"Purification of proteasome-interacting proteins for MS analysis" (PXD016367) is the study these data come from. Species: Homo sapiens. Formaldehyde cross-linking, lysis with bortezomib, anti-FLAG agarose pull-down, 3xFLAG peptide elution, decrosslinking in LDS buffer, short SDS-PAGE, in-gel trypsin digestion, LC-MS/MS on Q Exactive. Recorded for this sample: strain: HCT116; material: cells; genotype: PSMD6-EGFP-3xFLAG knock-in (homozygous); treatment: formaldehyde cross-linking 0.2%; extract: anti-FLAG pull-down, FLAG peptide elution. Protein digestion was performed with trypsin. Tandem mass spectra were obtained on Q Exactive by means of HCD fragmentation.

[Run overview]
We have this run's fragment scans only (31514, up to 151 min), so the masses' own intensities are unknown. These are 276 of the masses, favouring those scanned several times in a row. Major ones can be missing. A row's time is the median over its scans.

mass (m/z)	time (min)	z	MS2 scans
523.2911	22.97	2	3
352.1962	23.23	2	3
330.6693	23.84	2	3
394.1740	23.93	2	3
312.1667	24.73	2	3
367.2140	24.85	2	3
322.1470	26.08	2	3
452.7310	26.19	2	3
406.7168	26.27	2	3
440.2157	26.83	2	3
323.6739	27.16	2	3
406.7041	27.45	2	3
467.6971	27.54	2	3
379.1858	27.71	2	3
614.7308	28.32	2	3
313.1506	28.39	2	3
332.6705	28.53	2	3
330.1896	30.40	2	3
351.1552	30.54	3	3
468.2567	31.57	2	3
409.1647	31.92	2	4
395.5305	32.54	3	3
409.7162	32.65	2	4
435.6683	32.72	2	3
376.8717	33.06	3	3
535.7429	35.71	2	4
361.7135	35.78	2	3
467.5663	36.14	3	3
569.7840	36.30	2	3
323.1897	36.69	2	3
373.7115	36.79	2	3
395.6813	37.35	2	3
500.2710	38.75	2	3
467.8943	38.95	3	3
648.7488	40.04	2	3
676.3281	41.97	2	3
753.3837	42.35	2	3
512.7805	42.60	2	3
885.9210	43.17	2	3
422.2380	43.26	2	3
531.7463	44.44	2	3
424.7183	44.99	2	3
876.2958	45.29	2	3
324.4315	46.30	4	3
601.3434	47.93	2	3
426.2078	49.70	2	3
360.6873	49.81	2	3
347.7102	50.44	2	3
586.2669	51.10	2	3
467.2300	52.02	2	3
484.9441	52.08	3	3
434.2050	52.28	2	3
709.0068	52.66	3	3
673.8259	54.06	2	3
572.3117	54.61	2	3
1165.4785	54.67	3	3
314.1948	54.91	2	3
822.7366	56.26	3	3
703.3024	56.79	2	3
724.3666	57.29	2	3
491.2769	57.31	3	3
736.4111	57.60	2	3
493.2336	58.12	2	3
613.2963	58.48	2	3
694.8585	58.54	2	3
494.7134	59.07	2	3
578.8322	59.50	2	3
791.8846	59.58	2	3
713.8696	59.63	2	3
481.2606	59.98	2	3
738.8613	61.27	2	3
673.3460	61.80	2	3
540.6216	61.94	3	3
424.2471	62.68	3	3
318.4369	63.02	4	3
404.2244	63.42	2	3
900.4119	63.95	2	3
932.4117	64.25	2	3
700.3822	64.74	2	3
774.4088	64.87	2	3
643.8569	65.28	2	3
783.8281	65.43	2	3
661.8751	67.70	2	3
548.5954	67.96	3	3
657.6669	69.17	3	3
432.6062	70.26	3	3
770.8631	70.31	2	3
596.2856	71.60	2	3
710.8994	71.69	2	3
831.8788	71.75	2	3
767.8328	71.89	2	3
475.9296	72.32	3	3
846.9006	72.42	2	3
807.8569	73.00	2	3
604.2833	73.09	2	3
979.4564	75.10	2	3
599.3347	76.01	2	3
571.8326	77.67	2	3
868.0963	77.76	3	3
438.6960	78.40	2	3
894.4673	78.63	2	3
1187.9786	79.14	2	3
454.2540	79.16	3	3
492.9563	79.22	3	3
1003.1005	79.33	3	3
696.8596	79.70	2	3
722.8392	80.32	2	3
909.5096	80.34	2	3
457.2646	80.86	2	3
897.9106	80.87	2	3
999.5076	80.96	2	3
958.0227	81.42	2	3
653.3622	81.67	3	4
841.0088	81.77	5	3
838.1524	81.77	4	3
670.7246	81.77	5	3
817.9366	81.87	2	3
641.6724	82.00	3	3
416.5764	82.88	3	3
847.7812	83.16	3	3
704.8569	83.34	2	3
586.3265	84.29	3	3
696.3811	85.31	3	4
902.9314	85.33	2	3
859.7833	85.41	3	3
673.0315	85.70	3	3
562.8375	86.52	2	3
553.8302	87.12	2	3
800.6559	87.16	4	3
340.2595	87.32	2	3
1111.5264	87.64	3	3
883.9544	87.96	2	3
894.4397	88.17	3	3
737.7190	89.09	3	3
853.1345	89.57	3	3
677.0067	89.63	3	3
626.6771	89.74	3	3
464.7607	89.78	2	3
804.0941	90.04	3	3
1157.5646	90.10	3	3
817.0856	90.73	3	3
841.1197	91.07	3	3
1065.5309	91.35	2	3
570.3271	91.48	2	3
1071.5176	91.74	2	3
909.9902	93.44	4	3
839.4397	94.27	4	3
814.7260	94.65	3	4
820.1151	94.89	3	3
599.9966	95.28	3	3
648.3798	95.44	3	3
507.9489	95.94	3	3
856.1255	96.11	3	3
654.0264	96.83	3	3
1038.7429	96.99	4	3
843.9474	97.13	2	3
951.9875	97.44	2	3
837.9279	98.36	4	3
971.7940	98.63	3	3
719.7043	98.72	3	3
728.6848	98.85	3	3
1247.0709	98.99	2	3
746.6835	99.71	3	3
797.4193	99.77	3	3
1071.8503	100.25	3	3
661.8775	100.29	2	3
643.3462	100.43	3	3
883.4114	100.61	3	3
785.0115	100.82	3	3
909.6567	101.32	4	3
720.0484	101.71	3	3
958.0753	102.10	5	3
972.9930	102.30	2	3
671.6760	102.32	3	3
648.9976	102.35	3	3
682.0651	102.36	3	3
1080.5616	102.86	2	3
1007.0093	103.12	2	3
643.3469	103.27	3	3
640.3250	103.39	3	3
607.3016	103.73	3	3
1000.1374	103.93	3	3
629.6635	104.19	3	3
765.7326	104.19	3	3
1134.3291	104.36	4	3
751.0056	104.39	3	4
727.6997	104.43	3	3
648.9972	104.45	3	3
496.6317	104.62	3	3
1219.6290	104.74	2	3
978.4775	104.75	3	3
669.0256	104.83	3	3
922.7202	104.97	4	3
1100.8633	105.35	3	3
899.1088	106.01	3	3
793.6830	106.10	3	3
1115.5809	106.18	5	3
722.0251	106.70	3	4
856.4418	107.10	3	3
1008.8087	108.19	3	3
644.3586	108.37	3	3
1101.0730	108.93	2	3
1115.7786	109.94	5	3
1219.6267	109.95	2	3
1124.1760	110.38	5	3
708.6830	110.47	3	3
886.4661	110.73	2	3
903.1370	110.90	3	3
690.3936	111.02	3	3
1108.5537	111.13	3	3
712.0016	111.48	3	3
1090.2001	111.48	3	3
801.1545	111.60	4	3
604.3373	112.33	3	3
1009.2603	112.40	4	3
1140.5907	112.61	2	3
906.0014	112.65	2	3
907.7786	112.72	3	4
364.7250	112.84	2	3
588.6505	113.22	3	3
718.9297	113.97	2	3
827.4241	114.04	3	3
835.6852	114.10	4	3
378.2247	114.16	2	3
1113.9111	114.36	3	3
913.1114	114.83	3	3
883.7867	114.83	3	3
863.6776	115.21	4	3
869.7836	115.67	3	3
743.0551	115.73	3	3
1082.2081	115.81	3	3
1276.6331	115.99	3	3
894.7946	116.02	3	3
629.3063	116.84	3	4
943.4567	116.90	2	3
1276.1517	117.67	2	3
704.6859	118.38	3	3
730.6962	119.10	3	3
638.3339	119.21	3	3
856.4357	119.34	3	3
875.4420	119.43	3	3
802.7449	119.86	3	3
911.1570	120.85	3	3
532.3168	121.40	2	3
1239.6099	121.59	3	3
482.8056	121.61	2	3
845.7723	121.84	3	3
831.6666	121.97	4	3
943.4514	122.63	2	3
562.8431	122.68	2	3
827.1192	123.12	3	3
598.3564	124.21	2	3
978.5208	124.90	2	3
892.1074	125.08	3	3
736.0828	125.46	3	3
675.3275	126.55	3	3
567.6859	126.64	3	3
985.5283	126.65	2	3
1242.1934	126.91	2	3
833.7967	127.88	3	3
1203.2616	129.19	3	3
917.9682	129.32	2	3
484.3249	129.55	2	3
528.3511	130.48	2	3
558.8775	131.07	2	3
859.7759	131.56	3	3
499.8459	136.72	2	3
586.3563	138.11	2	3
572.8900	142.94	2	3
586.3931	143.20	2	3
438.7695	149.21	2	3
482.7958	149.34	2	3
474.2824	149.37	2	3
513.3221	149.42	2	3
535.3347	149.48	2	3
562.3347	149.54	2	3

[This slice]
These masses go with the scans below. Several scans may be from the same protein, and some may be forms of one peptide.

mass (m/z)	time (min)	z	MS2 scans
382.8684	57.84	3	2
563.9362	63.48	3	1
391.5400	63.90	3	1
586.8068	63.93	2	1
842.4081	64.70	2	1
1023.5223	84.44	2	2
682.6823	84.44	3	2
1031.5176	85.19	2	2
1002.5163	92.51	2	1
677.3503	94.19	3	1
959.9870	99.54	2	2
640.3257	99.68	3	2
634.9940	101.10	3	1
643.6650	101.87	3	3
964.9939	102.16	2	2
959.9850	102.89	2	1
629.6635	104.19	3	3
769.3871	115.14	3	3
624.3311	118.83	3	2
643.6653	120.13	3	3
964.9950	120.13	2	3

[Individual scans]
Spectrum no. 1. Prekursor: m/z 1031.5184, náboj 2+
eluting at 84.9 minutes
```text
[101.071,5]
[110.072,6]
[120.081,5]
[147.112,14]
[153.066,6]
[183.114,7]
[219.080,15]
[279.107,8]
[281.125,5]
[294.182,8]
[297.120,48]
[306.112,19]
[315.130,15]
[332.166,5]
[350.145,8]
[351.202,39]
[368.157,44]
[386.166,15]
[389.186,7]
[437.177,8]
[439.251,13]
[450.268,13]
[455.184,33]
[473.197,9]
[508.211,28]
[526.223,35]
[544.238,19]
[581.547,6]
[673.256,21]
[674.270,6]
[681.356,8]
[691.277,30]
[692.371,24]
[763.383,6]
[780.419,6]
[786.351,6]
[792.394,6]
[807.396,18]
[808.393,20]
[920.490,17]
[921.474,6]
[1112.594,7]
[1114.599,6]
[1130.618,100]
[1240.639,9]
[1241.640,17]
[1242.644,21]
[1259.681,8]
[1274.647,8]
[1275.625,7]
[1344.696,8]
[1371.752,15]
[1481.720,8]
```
Call: [Acetyl]-AGGSASAM[Oxidation]LQPLLDNQVGFK [fairly high, 90%]
Labelled peaks: immonium Q at 101.071, immonium F at 120.081, y1 at 147.112, b2-H2O at 153.066, internal AM[Oxidation] at 219.080, y2 at 294.182, b4-H2O at 297.120, internal SAM[Oxidation] at 306.112, b4 at 315.130, internal AM[Oxidation]L at 332.166, y3 at 351.202, b5-H2O at 368.157, b5 at 386.166, internal M[Oxidation]LQ at 389.186, internal PLLD at 439.251, y4 at 450.268, b6-H2O at 455.184, b6 at 473.197, b7-H2O at 526.223, b7 at 544.238, b8-H2O at 673.256, internal PLLDNQ at 681.356, b8 at 691.277, y6 at 692.371, b9-H2O at 786.351, y7 at 807.396, y8 at 920.490, y10-H2O at 1112.594, y10 at 1130.618, y11-NH3 at 1241.640, y11-NH3 isotope at 1242.644, y12 at 1371.752

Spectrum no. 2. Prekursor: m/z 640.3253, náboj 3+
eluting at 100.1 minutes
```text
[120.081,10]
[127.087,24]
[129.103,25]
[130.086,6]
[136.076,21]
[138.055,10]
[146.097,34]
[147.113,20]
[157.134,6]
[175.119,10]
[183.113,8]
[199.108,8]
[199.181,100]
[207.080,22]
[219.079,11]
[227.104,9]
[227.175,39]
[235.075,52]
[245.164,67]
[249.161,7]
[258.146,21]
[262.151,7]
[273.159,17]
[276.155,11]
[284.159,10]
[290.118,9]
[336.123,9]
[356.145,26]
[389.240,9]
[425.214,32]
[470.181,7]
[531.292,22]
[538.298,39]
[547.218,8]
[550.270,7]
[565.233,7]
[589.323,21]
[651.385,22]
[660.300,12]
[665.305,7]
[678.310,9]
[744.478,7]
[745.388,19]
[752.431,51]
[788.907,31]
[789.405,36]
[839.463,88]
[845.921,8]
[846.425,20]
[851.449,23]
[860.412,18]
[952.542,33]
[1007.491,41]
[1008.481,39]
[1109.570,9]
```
Call: AM[Dioxidation]TTGAIAAM[Oxidation]LSTILYSR [fairly high, 90%]
Labelled peaks: immonium Y at 136.076, y1 at 175.119, a2 at 207.080, b2 at 235.075, y2 at 262.151, internal AAM[Oxidation] at 290.118, b3 at 336.123, y3 at 425.214, y4 at 538.298, b6-H2O at 547.218, b6 at 565.233, y5 at 651.385, b7-H2O at 660.300, b7 at 678.310, y6 at 752.431, y7 at 839.463, y8 at 952.542

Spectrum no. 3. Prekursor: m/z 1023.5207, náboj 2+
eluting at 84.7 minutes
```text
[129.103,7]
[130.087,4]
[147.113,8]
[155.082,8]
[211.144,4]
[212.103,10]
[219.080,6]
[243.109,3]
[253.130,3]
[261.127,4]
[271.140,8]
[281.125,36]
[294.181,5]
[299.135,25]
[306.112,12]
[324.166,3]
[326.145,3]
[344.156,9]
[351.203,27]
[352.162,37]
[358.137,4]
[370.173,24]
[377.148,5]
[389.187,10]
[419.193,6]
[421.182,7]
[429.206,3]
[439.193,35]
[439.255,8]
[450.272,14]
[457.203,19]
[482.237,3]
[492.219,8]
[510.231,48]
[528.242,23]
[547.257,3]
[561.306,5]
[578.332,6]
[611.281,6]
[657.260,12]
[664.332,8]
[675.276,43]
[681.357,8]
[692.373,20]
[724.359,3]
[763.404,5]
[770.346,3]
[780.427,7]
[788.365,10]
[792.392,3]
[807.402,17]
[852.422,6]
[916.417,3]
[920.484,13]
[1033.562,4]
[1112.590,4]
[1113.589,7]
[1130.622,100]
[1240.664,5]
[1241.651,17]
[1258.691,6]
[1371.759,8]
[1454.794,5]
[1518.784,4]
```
Against scan 1, this peptide measures about 16.00 Da lighter. Recurring here: scan 1's y2, y3, y4, y6, y7, y8, y10 and y12. Moved by the same mass: scan 1's b4 to 299.135, b5 to 370.173, b6 to 457.203, b7 to 528.242, b8 to 675.276.
Call: [Delta:H(2)C(2)]-AGGSASAM[Oxidation]LQPLLDNQVGFK [fairly high, 90%]
Labelled peaks: y1-H2O at 129.103, y1-NH3 at 130.087, y1 at 147.113, b2 at 155.082, internal PL at 211.144, b3 at 212.103, internal AM[Oxidation] at 219.080, internal NQ at 243.109, internal M[Oxidation]L at 261.127, a4 at 271.140, b4-H2O at 281.125, y2 at 294.181, b4 at 299.135, internal SAM[Oxidation] at 306.112, y3 at 351.203, b5-H2O at 352.162, internal DNQ at 358.137, b5 at 370.173, internal ASAM[Oxidation] at 377.148, internal M[Oxidation]LQ at 389.187, internal SAM[Oxidation]L at 419.193, b6-H2O at 439.193, internal PLLD at 439.255, y4 at 450.272, b6 at 457.203, b7-H2O at 510.231, b7 at 528.242, y5-NH3 at 561.306, y5 at 578.332, b8-CH4SO at 611.281, b8-H2O at 657.260, b8 at 675.276, internal PLLDNQ at 681.357, y6 at 692.373, b9-CH4SO at 724.359, b9-H2O at 770.346, b9 at 788.365, y7 at 807.402, b10-CH4SO at 852.422, b10 at 916.417, y8 at 920.484, y9 at 1033.562, y10-NH3 at 1113.589, y10 at 1130.622, y11-H2O at 1240.664, y11-NH3 at 1241.651, y11 at 1258.691, y12 at 1371.759, y13-CH4SO at 1454.794, y13 at 1518.784

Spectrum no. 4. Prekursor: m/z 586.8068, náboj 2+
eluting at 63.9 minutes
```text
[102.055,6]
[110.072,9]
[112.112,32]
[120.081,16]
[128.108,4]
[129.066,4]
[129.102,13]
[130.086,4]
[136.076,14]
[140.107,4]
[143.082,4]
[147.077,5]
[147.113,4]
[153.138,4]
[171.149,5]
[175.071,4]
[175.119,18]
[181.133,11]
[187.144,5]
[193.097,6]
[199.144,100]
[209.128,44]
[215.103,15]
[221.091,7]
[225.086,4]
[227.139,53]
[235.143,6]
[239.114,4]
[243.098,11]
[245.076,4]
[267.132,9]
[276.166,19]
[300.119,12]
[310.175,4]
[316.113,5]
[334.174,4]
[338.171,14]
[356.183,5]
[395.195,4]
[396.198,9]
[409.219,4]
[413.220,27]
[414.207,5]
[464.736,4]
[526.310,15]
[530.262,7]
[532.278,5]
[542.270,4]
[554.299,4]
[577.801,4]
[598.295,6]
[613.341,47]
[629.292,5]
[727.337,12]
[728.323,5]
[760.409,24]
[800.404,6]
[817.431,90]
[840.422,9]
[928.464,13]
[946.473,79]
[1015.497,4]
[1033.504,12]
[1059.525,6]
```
Call: [Delta:H(2)C(2)]-LSEGFSIHTR [medium, 80%]; else another sequence or form [very low, 20%]
Labelled peaks: immonium E at 102.055, immonium H at 110.072, a1 at 112.112, immonium F at 120.081, b1 at 140.107, y1 at 175.119, a2 at 199.144, b2-H2O at 209.128, b2 at 227.139, internal HT at 239.114, y2 at 276.166, b3-H2O at 338.171, b3 at 356.183, b4-H2O at 395.195, y3-NH3 at 396.198, y7++ at 409.219, y8-H2O++ at 464.736, y4 at 526.310, p-H2O++ at 577.801, y5 at 613.341, b6-H2O at 629.292, y6 at 760.409, y7-NH3 at 800.404, y7 at 817.431, y8-H2O at 928.464, y8 at 946.473, y9-H2O at 1015.497, y9 at 1033.504

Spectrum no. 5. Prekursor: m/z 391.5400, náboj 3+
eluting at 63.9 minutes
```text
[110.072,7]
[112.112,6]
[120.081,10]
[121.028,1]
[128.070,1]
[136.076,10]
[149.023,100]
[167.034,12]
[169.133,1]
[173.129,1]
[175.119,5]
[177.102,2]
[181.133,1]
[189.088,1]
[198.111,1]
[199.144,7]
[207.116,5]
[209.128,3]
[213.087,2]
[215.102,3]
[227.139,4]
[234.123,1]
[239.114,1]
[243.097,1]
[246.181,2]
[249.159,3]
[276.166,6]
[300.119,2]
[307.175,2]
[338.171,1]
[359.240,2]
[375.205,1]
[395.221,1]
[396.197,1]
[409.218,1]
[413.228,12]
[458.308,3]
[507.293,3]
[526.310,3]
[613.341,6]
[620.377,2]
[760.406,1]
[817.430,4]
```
Call: [Delta:H(2)C(2)]-LSEGFSIHTR [fairly high, 85%]; else another sequence or form [very low, 15%]
Labelled peaks: immonium H at 110.072, a1 at 112.112, immonium F at 120.081, y1 at 175.119, y3-H2O++ at 198.111, a2 at 199.144, y3++ at 207.116, b2-H2O at 209.128, b2 at 227.139, y2 at 276.166, y5++ at 307.175, b3-H2O at 338.171, y3-NH3 at 396.197, y7++ at 409.218, y3 at 413.228, y4 at 526.310, y5 at 613.341, y6 at 760.406, y7 at 817.430

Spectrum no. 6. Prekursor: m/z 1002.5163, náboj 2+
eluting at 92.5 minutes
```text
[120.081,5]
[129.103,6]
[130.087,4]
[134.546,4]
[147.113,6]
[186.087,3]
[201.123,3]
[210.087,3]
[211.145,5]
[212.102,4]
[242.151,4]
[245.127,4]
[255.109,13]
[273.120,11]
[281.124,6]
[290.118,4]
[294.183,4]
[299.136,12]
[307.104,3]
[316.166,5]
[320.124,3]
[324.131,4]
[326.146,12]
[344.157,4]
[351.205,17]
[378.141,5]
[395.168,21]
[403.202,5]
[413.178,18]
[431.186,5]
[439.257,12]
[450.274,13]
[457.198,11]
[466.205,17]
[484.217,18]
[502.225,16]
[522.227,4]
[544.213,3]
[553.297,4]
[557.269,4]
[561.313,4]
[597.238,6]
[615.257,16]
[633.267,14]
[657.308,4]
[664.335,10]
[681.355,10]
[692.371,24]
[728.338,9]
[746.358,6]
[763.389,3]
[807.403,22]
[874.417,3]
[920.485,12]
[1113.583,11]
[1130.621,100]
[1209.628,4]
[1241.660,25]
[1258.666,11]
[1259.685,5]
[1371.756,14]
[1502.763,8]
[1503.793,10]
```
Relative to scan 3, the neutral mass is about 42.01 Da lighter. The peaks in common include that scan's y3, y4, y6, y7, y8, y10, y11 and y12. Shifted by that mass: that scan's b8 to 633.267, b9 to 746.358, b10 to 874.417.
Call: AGGSASAMLQPLLDNQVGFK [high, 99%]
Labelled peaks: immonium F at 120.081, y1-H2O at 129.103, y1-NH3 at 130.087, y1 at 147.113, b3 at 186.087, internal PL at 211.145, internal LQ at 242.151, a4 at 245.127, b4-H2O at 255.109, b4 at 273.120, internal SAM at 290.118, y2 at 294.183, b5-H2O at 326.146, b5 at 344.157, y3 at 351.205, internal SAML at 403.202, b6-H2O at 413.178, b6 at 431.186, internal PLLD at 439.257, y4 at 450.274, b7-H2O at 484.217, b7 at 502.225, internal PLLDN at 553.297, y5-NH3 at 561.313, b8-H2O at 615.257, b8 at 633.267, internal PLLDNQ at 681.355, y6 at 692.371, b9-H2O at 728.338, b9 at 746.358, y7 at 807.403, b10 at 874.417, y8 at 920.485, y10-NH3 at 1113.583, y10 at 1130.621, y11-NH3 at 1241.660, y11 at 1258.666, y12 at 1371.756

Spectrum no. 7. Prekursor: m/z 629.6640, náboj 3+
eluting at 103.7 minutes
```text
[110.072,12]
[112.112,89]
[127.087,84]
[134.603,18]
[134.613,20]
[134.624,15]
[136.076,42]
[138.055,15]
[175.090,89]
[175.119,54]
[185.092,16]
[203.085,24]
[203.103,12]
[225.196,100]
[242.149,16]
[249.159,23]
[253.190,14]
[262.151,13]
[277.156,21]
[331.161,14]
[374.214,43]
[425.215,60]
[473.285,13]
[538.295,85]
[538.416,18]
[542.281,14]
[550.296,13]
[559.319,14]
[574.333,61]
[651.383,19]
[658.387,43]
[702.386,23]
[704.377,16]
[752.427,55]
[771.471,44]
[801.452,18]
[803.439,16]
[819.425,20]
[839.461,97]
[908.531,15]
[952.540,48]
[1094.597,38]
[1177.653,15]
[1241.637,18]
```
Against scan 2, the neutral mass is about 31.98 Da lighter. Shared peaks include that scan's y1, y2, y3, y4, y5, y6, y7 and y8. Moved by the same mass: that scan's b2 to 203.085.
Call: AMTTGAIAAM[Oxidation]LSTILYSR [high, 98%]
Labelled peaks: immonium Y at 136.076, a2 at 175.090, y1 at 175.119, internal TT-H2O at 185.092, b2 at 203.085, internal TT at 203.103, internal GAI at 242.149, internal LY-CO at 249.159, y2 at 262.151, internal LY at 277.156, internal TTGA at 331.161, y3 at 425.215, y4 at 538.295, y9++ at 550.296, y5 at 651.383, y13-H2O++ at 704.377, y6 at 752.427, y7 at 839.461, y8 at 952.540, y11-CH4SO at 1177.653

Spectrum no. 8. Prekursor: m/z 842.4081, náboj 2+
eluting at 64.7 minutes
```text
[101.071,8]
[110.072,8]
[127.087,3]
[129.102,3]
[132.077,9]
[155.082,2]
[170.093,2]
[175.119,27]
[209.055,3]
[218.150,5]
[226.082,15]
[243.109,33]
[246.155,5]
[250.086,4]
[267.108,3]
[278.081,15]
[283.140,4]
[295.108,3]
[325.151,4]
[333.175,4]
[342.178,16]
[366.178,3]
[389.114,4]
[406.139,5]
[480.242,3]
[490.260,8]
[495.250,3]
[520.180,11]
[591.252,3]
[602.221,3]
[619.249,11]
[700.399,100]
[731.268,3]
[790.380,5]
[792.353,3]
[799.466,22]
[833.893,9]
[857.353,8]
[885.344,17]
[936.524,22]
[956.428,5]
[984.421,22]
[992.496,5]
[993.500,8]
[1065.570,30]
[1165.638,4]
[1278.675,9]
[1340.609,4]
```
Call: NM[Dioxidation]QNVEHVPLSLDR [fairly high, 85%]; else another sequence or form [very low, 15%]
Labelled peaks: immonium Q at 101.071, immonium H at 110.072, y1 at 175.119, internal QN at 243.109, a2 at 250.086, internal EH at 267.108, b2 at 278.081, internal QNV at 342.178, internal VEH at 366.178, b3-NH3 at 389.114, b3 at 406.139, y4 at 490.260, b4 at 520.180, a5 at 591.252, b5-NH3 at 602.221, b5 at 619.249, y6 at 700.399, b6-NH3 at 731.268, y7 at 799.466, p-NH3++ at 833.893, a7 at 857.353, b7 at 885.344, y8 at 936.524, a8 at 956.428, b8 at 984.421, y9 at 1065.570, y11 at 1278.675

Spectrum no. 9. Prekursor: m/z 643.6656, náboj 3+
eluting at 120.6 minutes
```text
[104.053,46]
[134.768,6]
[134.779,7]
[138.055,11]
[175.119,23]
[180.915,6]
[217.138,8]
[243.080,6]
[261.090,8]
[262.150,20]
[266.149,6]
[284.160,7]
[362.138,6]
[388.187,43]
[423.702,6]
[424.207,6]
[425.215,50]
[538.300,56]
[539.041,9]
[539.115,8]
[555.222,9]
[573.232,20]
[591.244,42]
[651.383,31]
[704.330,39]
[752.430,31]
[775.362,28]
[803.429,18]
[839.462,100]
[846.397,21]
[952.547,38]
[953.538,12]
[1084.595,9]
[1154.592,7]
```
Compared with scan 7, the neutral mass is about 42.00 Da heavier. The peaks in common include that scan's y1, y2, y3, y4, y5, y6, y7 and y8.
Call: [Acetyl]-AM[Oxidation]TTGAIAAMLSTILYSR [fairly high, 85%]; else another sequence or form [very low, 15%]
Labelled peaks: immonium M at 104.053, y1 at 175.119, b2-H2O at 243.080, b2 at 261.090, y2 at 262.150, b3 at 362.138, y3 at 425.215, y4 at 538.300, b6-H2O at 573.232, b6 at 591.244, y5 at 651.383, b7 at 704.330, y6 at 752.430, b8 at 775.362, y7 at 839.462, b9 at 846.397, y8 at 952.547

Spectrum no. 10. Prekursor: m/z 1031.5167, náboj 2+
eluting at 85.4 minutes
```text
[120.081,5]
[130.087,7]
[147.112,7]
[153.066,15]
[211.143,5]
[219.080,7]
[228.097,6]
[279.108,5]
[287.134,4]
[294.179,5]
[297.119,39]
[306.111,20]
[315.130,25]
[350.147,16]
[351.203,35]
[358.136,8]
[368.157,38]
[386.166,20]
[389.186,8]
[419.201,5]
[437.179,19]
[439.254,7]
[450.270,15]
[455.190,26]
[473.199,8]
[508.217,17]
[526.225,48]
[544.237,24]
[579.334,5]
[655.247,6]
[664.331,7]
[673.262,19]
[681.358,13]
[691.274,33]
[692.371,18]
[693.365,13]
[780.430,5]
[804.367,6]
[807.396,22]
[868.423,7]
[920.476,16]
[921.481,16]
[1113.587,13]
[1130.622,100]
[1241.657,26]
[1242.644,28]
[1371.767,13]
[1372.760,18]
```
The same precursor as scan 1. Shared peaks include scan 1's y2, y3, y4, y6, y7, y8, y10 and y12.
Call: [Acetyl]-AGGSASAM[Oxidation]LQPLLDNQVGFK [fairly high, 90%]
Labelled peaks: immonium F at 120.081, y1-NH3 at 130.087, y1 at 147.112, b2-H2O at 153.066, internal PL at 211.143, internal AM[Oxidation] at 219.080, b3 at 228.097, a4 at 287.134, y2 at 294.179, b4-H2O at 297.119, internal SAM[Oxidation] at 306.111, b4 at 315.130, y3 at 351.203, internal DNQ at 358.136, b5-H2O at 368.157, b5 at 386.166, internal M[Oxidation]LQ at 389.186, internal PLLD at 439.254, y4 at 450.270, b6-H2O at 455.190, b6 at 473.199, b7-H2O at 526.225, b7 at 544.237, b8-H2O at 673.262, internal PLLDNQ at 681.358, b8 at 691.274, y6 at 692.371, b9 at 804.367, y7 at 807.396, y8 at 920.476, y8 isotope at 921.481, y10-NH3 at 1113.587, y10 at 1130.622, y11-NH3 at 1241.657, y12 at 1371.767, y12 isotope at 1372.760

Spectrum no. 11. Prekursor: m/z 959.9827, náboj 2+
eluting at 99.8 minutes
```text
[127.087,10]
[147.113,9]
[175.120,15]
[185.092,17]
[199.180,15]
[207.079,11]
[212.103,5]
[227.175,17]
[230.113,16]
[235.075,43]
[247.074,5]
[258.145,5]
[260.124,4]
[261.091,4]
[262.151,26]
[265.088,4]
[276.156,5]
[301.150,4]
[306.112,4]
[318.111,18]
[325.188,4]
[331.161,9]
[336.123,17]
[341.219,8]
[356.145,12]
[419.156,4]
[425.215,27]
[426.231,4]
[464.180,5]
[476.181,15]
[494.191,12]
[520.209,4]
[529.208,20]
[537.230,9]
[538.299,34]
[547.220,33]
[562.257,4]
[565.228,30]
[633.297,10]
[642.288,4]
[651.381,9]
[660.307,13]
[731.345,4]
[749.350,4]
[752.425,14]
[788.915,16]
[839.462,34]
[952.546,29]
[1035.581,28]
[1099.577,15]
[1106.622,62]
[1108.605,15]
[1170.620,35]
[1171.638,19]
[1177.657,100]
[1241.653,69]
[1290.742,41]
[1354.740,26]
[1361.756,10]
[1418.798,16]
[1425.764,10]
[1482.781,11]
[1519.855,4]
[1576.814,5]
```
Same neutral mass as scan 2, at another charge and at about the same time. Shared peaks include that scan's y1, y2, y3, y4, y5, y6, y7 and y8.
Call: AM[Dioxidation]TTGAIAAM[Oxidation]LSTILYSR [fairly high, 90%]
Labelled peaks: y1 at 175.120, internal IL-CO at 199.180, a2 at 207.079, internal TGA-H2O at 212.103, internal IL at 227.175, internal TGA at 230.113, b2 at 235.075, internal TTG at 260.124, y2 at 262.151, b3-H2O at 318.111, internal TTGA at 331.161, b3 at 336.123, b4-H2O at 419.156, y3 at 425.215, b5-H2O at 476.181, b5 at 494.191, a6 at 537.230, y4 at 538.299, b6-H2O at 547.220, b6 at 565.228, y5 at 651.381, b7-H2O at 660.307, b8-H2O at 731.345, b8 at 749.350, y6 at 752.425, y7 at 839.462, y8 at 952.546, y9-CH4SO at 1035.581, y9 at 1099.577, y10-CH4SO at 1106.622, y10 at 1170.620, y11-CH4SO at 1177.657, y11 at 1241.653, y12-CH4SO at 1290.742, y12 at 1354.740, y14-CH4SO at 1418.798, y13 at 1425.764, y15-CH4SO at 1519.855

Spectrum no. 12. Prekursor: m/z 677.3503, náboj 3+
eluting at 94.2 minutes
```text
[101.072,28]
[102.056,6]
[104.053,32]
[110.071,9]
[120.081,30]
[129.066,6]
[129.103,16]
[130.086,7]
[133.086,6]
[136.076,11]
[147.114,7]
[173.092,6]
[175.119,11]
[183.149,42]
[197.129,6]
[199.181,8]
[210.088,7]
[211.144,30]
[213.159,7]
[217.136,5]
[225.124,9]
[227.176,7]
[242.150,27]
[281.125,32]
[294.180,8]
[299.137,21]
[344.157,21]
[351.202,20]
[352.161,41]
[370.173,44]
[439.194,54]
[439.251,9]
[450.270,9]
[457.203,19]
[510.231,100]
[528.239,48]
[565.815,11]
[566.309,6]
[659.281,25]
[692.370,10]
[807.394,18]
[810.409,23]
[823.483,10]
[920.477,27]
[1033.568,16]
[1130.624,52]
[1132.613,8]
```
Compared with scan 3, the neutral mass is about 16.00 Da lighter. Recurring here: that scan's y2, y3, y4, y6, y7, y8, y9 and y10. Shifted by that mass: that scan's b8 to 659.281.
Call: [Delta:H(2)C(2)]-AGGSASAMLQPLLDNQVGFK [fairly high, 90%]
Labelled peaks: immonium Q at 101.072, immonium M at 104.053, immonium F at 120.081, y1-H2O at 129.103, y1-NH3 at 130.086, y1 at 147.114, internal PL-CO at 183.149, internal LL-CO at 199.181, internal PL at 211.144, internal LL at 227.176, internal LQ at 242.150, b4-H2O at 281.125, y2 at 294.180, b4 at 299.137, y3 at 351.202, b5-H2O at 352.161, b5 at 370.173, b6-H2O at 439.194, internal PLLD at 439.251, y4 at 450.270, b6 at 457.203, b7-H2O at 510.231, b7 at 528.239, y10++ at 565.815, b8 at 659.281, y6 at 692.370, y7 at 807.394, y8 at 920.477, y9 at 1033.568, y10 at 1130.624

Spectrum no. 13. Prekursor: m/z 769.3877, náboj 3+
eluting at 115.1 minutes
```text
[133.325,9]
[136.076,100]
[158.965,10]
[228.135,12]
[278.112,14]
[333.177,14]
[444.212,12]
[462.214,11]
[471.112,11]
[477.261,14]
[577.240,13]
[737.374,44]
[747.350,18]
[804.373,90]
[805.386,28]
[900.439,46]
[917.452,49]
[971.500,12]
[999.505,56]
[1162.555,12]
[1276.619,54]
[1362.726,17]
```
Call: [Delta:H(2)C(2)]-RFFPYYVYNIIGGLDEEGK [medium, 80%]; else another sequence or form [very low, 20%]
Labelled peaks: immonium Y at 136.076, internal NI at 228.135, internal YN at 278.112, y3 at 333.177, y4-H2O at 444.212, y4 at 462.214, b3 at 477.261, y5 at 577.240, b5 at 737.374, y7 at 747.350, y8 at 804.373, b6 at 900.439, y9 at 917.452, b7 at 999.505, b8 at 1162.555, b9 at 1276.619

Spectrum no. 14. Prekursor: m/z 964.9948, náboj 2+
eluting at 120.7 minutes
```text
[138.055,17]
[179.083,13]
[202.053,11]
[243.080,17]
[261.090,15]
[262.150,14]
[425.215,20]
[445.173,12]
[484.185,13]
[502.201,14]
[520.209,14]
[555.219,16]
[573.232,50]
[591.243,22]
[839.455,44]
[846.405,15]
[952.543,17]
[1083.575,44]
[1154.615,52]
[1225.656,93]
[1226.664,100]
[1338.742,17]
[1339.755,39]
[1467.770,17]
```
The same neutral mass as scan 9, in a different charge state and at about the same time. Recurring here: that scan's b2, b6, b9, y2, y3, y7 and y8.
Call: [Acetyl]-AM[Oxidation]TTGAIAAMLSTILYSR [medium, 80%]; else another sequence or form [very low, 20%]
Labelled peaks: b2-H2O at 243.080, b2 at 261.090, y2 at 262.150, y3 at 425.215, b4-H2O at 445.173, b5-H2O at 502.201, b5 at 520.209, b6-H2O at 573.232, b6 at 591.243, y7 at 839.455, b9 at 846.405, y8 at 952.543, y9 at 1083.575, y10 at 1154.615, y11 at 1225.656, y11 isotope at 1226.664, y12 at 1338.742

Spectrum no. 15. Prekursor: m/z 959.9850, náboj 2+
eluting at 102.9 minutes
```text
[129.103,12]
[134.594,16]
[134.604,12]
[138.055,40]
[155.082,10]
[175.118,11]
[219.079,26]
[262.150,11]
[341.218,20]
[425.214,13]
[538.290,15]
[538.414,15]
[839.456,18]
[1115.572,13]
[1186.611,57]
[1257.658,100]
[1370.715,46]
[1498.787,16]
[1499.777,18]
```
The same neutral mass as scan 2, at another charge, but 3 min later. A modification may sit on another residue here, which would move the fragments between the two sites. The peaks in common include scan 2's y1, y2, y3, y4 and y7.
Call: AM[Oxidation]TTGAIAAM[Dioxidation]LSTILYSR [fairly high, 90%]
Labelled peaks: b2-CH4SO at 155.082, y1 at 175.118, b2 at 219.079, y2 at 262.150, y3 at 425.214, y4 at 538.290, y7 at 839.456, y9 at 1115.572, y10 at 1186.611, y11 at 1257.658, y12 at 1370.715, y14 at 1498.787

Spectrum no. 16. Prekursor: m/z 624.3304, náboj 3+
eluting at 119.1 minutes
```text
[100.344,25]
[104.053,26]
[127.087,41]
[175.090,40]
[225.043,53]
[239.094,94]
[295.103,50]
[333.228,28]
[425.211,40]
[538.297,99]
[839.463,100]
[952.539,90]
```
Relative to scan 7, the neutral mass is about 16.00 Da lighter. Recurring here: that scan's y3, y4, y7 and y8.
Call: AMTTGAIAAMLSTILYSR [low, 60%]; else another sequence or form [low, 40%]
Labelled peaks: immonium M at 104.053, a2 at 175.090, y3 at 425.211, y4 at 538.297, y7 at 839.463, y8 at 952.539

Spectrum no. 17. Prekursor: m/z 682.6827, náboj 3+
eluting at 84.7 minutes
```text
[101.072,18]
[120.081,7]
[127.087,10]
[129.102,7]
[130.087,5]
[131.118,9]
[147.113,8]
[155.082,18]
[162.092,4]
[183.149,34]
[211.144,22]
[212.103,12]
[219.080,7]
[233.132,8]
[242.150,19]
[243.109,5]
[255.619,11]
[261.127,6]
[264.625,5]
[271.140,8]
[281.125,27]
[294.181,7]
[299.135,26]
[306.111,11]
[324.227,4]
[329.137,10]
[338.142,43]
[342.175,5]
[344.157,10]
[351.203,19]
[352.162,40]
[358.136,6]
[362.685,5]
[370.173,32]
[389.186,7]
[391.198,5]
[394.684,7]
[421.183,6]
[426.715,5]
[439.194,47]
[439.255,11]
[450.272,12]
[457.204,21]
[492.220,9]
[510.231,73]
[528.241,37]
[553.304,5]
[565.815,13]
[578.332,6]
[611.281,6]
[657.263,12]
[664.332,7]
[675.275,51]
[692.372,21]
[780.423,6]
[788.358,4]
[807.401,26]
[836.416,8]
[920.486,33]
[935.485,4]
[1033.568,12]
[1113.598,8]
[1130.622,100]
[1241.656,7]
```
The same neutral mass as scan 3, at another charge and at about the same time. Recurring here: scan 3's y3, y4, y5, y6, y7, y8, y9 and y10.
Call: [Delta:H(2)C(2)]-AGGSASAM[Oxidation]LQPLLDNQVGFK [fairly high, 90%]
Labelled peaks: immonium Q at 101.072, immonium F at 120.081, a2 at 127.087, y1-H2O at 129.102, y1-NH3 at 130.087, y1 at 147.113, b2 at 155.082, internal PL-CO at 183.149, internal PL at 211.144, b3 at 212.103, internal AM[Oxidation] at 219.080, internal M[Oxidation]L-CO at 233.132, internal LQ at 242.150, internal NQ at 243.109, internal M[Oxidation]L at 261.127, a4 at 271.140, b4-H2O at 281.125, y2 at 294.181, b4 at 299.135, internal SAM[Oxidation] at 306.111, internal PLL at 324.227, a5 at 342.175, y3 at 351.203, b5-H2O at 352.162, internal DNQ at 358.136, b5 at 370.173, internal M[Oxidation]LQ at 389.186, b6-H2O at 439.194, internal PLLD at 439.255, y4 at 450.272, b6 at 457.204, b7-H2O at 510.231, b7 at 528.241, y10++ at 565.815, y5 at 578.332, b8-CH4SO at 611.281, b8-H2O at 657.263, b8 at 675.275, y6 at 692.372, b9 at 788.358, y7 at 807.401, y8 at 920.486, y9 at 1033.568, y10-NH3 at 1113.598, y10 at 1130.622, y11-NH3 at 1241.656

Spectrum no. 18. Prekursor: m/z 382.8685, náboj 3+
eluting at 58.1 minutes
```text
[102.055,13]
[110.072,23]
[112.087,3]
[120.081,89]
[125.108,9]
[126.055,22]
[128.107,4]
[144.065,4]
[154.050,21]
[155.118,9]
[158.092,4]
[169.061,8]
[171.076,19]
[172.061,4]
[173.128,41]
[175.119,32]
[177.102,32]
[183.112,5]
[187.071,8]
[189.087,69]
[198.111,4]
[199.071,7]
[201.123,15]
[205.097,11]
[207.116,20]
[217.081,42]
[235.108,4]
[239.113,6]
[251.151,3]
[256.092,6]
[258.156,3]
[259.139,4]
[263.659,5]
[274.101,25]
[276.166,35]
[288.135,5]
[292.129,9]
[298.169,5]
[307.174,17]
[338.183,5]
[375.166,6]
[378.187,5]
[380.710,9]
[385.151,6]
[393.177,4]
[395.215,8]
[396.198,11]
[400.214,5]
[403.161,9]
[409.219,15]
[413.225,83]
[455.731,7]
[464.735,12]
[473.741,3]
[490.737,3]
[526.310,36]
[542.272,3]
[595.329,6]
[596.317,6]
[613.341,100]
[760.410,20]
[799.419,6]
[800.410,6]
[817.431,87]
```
Against scan 5, this peptide measures about 26.01 Da lighter. The peaks in common include that scan's y3, y3++, y4, y5, y5++, y6, y7 and y7++. Shifted by that mass: scan 5's b2 to 201.123.
Call: LSEGFSIHTR [high, 99%]
Labelled peaks: immonium E at 102.055, immonium H at 110.072, immonium R-NH3 at 112.087, immonium F at 120.081, y1-NH3 at 158.092, internal EG-H2O at 169.061, a2 at 173.128, y1 at 175.119, internal GF-CO at 177.102, b2-H2O at 183.112, internal EG at 187.071, internal SE-CO at 189.087, y3-H2O++ at 198.111, internal SE-H2O at 199.071, b2 at 201.123, internal GF at 205.097, y3++ at 207.116, internal SE at 217.081, internal FS at 235.108, internal HT at 239.113, internal IH at 251.151, internal SEG-H2O at 256.092, y2-H2O at 258.156, y2-NH3 at 259.139, y4++ at 263.659, internal SEG at 274.101, y2 at 276.166, internal GFS at 292.129, y5-H2O++ at 298.169, y5++ at 307.174, internal SIH at 338.183, y6++ at 380.710, y3-H2O at 395.215, y3-NH3 at 396.198, y7-H2O++ at 400.214, y7++ at 409.219, y3 at 413.225, y8-H2O++ at 464.735, y8++ at 473.741, y4 at 526.310, y5-H2O at 595.329, y5-NH3 at 596.317, y5 at 613.341, y6 at 760.410, y7-H2O at 799.419, y7-NH3 at 800.410, y7 at 817.431

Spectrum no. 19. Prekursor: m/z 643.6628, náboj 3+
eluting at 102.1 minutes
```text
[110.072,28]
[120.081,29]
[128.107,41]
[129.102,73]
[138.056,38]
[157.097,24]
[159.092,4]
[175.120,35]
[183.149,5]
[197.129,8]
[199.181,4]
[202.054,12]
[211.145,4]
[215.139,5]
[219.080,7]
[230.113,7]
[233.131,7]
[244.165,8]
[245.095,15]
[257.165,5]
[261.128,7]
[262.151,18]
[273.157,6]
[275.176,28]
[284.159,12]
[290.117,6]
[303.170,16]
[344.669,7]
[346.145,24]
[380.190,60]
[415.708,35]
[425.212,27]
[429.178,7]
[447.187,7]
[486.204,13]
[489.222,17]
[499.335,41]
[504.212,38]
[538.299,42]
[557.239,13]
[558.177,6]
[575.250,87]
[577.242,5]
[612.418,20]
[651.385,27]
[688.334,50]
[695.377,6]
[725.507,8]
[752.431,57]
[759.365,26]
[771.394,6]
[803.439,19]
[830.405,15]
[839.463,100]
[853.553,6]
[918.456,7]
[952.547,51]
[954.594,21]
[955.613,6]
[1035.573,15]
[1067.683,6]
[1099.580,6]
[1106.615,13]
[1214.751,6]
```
The same precursor as scan 9, but 19 min earlier. A modification may sit on another residue here, which would move the fragments between the two sites. The peaks in common include scan 9's y1, y2, y3, y4, y5, y6, y7 and y8.
Call: [Acetyl]-AMTTGAIAAM[Oxidation]LSTILYSR [medium, 75%]; else another sequence or form [very low, 25%]
Labelled peaks: y1 at 175.120, internal TI-H2O at 197.129, internal TI at 215.139, internal AM[Oxidation] at 219.080, internal TGA at 230.113, internal M[Oxidation]L-CO at 233.131, b2 at 245.095, internal M[Oxidation]L at 261.128, y2 at 262.151, internal AAM[Oxidation] at 290.117, b3 at 346.145, y3 at 425.212, b4-H2O at 429.178, b4 at 447.187, b5-H2O at 486.204, b5 at 504.212, y4 at 538.299, b6-H2O at 557.239, b6 at 575.250, y5 at 651.385, b7 at 688.334, y6 at 752.431, b8 at 759.365, b9 at 830.405, y7 at 839.463, y8 at 952.547, y9 at 1099.580, y10-CH4SO at 1106.615

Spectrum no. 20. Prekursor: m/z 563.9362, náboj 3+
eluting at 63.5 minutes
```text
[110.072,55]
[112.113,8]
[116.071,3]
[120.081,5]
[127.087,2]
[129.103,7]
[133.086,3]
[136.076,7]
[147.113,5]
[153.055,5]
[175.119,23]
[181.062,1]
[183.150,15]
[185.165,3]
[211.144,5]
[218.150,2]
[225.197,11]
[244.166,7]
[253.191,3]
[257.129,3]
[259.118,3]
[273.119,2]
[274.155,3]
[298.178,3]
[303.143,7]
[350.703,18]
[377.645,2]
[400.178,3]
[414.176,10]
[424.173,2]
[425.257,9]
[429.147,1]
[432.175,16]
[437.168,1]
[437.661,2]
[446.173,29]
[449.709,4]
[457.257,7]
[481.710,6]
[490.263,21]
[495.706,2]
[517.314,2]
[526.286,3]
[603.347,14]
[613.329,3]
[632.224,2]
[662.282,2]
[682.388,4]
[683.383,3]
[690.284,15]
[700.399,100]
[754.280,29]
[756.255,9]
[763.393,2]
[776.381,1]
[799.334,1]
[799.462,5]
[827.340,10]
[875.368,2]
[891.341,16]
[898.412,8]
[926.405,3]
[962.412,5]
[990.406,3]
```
Call: NM[Oxidation]QNVEHVPLSLDR with a sodium ion in place of a proton (+21.982 Da) (unlocalised) [low, 40%]; else another sequence or form [low, 60%]
Labelled peaks: immonium H at 110.072, y1 at 175.119, internal PL-CO at 183.150, internal PL at 211.144, y2-NH3 at 273.119, internal PLS at 298.178, y6++ at 350.703, b7-H2O++ at 437.168, b7-NH3++ at 437.661, b7++ at 446.173, y4 at 490.263, b8++ at 495.706, internal PLSLD at 526.286, y5 at 603.347, y6-H2O at 682.388, b6-CH4SO at 690.284, y6 at 700.399, b6 at 754.280, y7 at 799.462, b7-CH4SO at 827.340, b7 at 891.341, b8-CH4SO at 926.405, a8 at 962.412, b8 at 990.406

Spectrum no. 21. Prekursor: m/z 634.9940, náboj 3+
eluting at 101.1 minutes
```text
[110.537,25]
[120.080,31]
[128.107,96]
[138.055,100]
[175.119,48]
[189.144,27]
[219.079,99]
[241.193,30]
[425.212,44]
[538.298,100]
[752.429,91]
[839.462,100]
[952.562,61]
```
Relative to scan 7, the neutral mass is about 15.99 Da heavier. Recurring here: scan 7's y1, y3, y4, y6 and y7. Moved by the same mass: that scan's b2 to 219.079.
Call: AM[Oxidation]TTGAIAAM[Oxidation]LSTILYSR [fairly high, 90%]
Labelled peaks: y1 at 175.119, b2 at 219.079, y3 at 425.212, y4 at 538.298, y6 at 752.429, y7 at 839.462

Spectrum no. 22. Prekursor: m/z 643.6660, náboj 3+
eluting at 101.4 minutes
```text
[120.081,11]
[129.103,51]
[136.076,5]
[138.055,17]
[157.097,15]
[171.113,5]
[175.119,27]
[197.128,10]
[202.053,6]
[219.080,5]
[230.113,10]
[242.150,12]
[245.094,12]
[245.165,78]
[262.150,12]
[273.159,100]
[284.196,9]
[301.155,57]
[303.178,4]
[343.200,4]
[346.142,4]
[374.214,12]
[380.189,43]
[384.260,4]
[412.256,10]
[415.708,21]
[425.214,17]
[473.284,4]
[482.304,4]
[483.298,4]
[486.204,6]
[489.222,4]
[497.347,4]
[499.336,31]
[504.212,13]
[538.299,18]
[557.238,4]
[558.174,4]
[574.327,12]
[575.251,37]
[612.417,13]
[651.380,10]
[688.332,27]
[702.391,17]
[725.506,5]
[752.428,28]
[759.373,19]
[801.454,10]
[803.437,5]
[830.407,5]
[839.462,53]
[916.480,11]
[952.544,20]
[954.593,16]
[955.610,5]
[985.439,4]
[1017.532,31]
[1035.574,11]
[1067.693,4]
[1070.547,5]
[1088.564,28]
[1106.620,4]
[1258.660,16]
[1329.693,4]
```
Same precursor as scan 9, but 19 min earlier. A modification may sit on another residue here, which would move the fragments between the two sites. The peaks in common include that scan's y1, y2, y3, y4, y5, y6, y7 and y8.
Call: [Acetyl]-AMTTGAIAAM[Oxidation]LSTILYSR [fairly high, 85%]; else another sequence or form [very low, 15%]
Labelled peaks: immonium Y at 136.076, y1 at 175.119, internal TGA at 230.113, internal GAI at 242.150, b2 at 245.094, y2 at 262.150, internal TGAI at 343.200, b3 at 346.142, y3 at 425.214, b5-H2O at 486.204, b5 at 504.212, y4 at 538.299, b6-H2O at 557.238, b6 at 575.251, y5 at 651.380, b7 at 688.332, y6 at 752.428, b8 at 759.373, b9 at 830.407, y7 at 839.462, y8 at 952.544, y10-CH4SO at 1106.620

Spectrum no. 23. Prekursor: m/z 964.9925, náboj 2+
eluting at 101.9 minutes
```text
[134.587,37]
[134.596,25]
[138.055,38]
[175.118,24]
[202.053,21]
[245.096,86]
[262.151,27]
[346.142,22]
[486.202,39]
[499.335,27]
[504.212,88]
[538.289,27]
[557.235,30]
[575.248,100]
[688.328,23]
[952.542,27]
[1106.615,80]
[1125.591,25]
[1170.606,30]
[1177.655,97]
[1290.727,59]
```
The same neutral mass as scan 9, in a different charge state, but 19 min earlier. A modification may sit on another residue here, which would move the fragments between the two sites. The peaks in common include scan 9's y1, y2, y4 and y8.
Call: [Acetyl]-AMTTGAIAAM[Oxidation]LSTILYSR [fairly high, 90%]
Labelled peaks: y1 at 175.118, b2 at 245.096, y2 at 262.151, b3 at 346.142, b5-H2O at 486.202, b5 at 504.212, y4 at 538.289, b6-H2O at 557.235, b6 at 575.248, b7 at 688.328, y8 at 952.542, y10-CH4SO at 1106.615, y10 at 1170.606, y11-CH4SO at 1177.655

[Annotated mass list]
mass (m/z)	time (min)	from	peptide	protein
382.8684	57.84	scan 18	LSEGFSIHTR	PSMB1
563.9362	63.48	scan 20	NM[Oxidation]QNVEHVPLSLDR with a sodium ion in place of a proton (+21.982 Da) (unlocalised) (only a guess)	PSMB1, if the peptide is right
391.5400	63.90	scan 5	[Delta:H(2)C(2)]-LSEGFSIHTR	PSMB1
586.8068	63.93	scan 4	[Delta:H(2)C(2)]-LSEGFSIHTR (uncertain)	PSMB1, if the peptide is right
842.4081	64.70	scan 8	NM[Dioxidation]QNVEHVPLSLDR	PSMB1
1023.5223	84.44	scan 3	[Delta:H(2)C(2)]-AGGSASAM[Oxidation]LQPLLDNQVGFK	PSMB1
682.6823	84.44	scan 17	[Delta:H(2)C(2)]-AGGSASAM[Oxidation]LQPLLDNQVGFK	PSMB1
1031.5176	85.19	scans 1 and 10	[Acetyl]-AGGSASAM[Oxidation]LQPLLDNQVGFK	PSMB1
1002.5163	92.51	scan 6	AGGSASAMLQPLLDNQVGFK	PSMB1
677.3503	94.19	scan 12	[Delta:H(2)C(2)]-AGGSASAMLQPLLDNQVGFK	PSMB1
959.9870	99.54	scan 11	AM[Dioxidation]TTGAIAAM[Oxidation]LSTILYSR	PSMB1
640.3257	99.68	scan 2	AM[Dioxidation]TTGAIAAM[Oxidation]LSTILYSR	PSMB1
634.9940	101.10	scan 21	AM[Oxidation]TTGAIAAM[Oxidation]LSTILYSR	PSMB1
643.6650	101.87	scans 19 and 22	[Acetyl]-AMTTGAIAAM[Oxidation]LSTILYSR	PSMB1
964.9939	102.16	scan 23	[Acetyl]-AMTTGAIAAM[Oxidation]LSTILYSR	PSMB1
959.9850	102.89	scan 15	AM[Oxidation]TTGAIAAM[Dioxidation]LSTILYSR	PSMB1
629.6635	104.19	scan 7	AMTTGAIAAM[Oxidation]LSTILYSR	PSMB1
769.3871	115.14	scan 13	[Delta:H(2)C(2)]-RFFPYYVYNIIGGLDEEGK (uncertain)	PSMB1, if the peptide is right
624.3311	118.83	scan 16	AMTTGAIAAMLSTILYSR (uncertain)	PSMB1, if the peptide is right
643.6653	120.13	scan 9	[Acetyl]-AM[Oxidation]TTGAIAAMLSTILYSR	PSMB1
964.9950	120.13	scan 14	[Acetyl]-AM[Oxidation]TTGAIAAMLSTILYSR (uncertain)	PSMB1, if the peptide is right

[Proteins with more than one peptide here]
- Scans 1, 2, 3, 5, 6, 7, 8, 9, 10, 11, 12, 15, 17, 18, 21, 22 and 23: 4 peptides of Proteasome subunit beta type-1 (PSMB1, P20618). These scans cover residues 57-66, 110-127 and 165-198 of its 241 residues. Scans 4, 13, 14, 16, 19 and 20 may belong here too.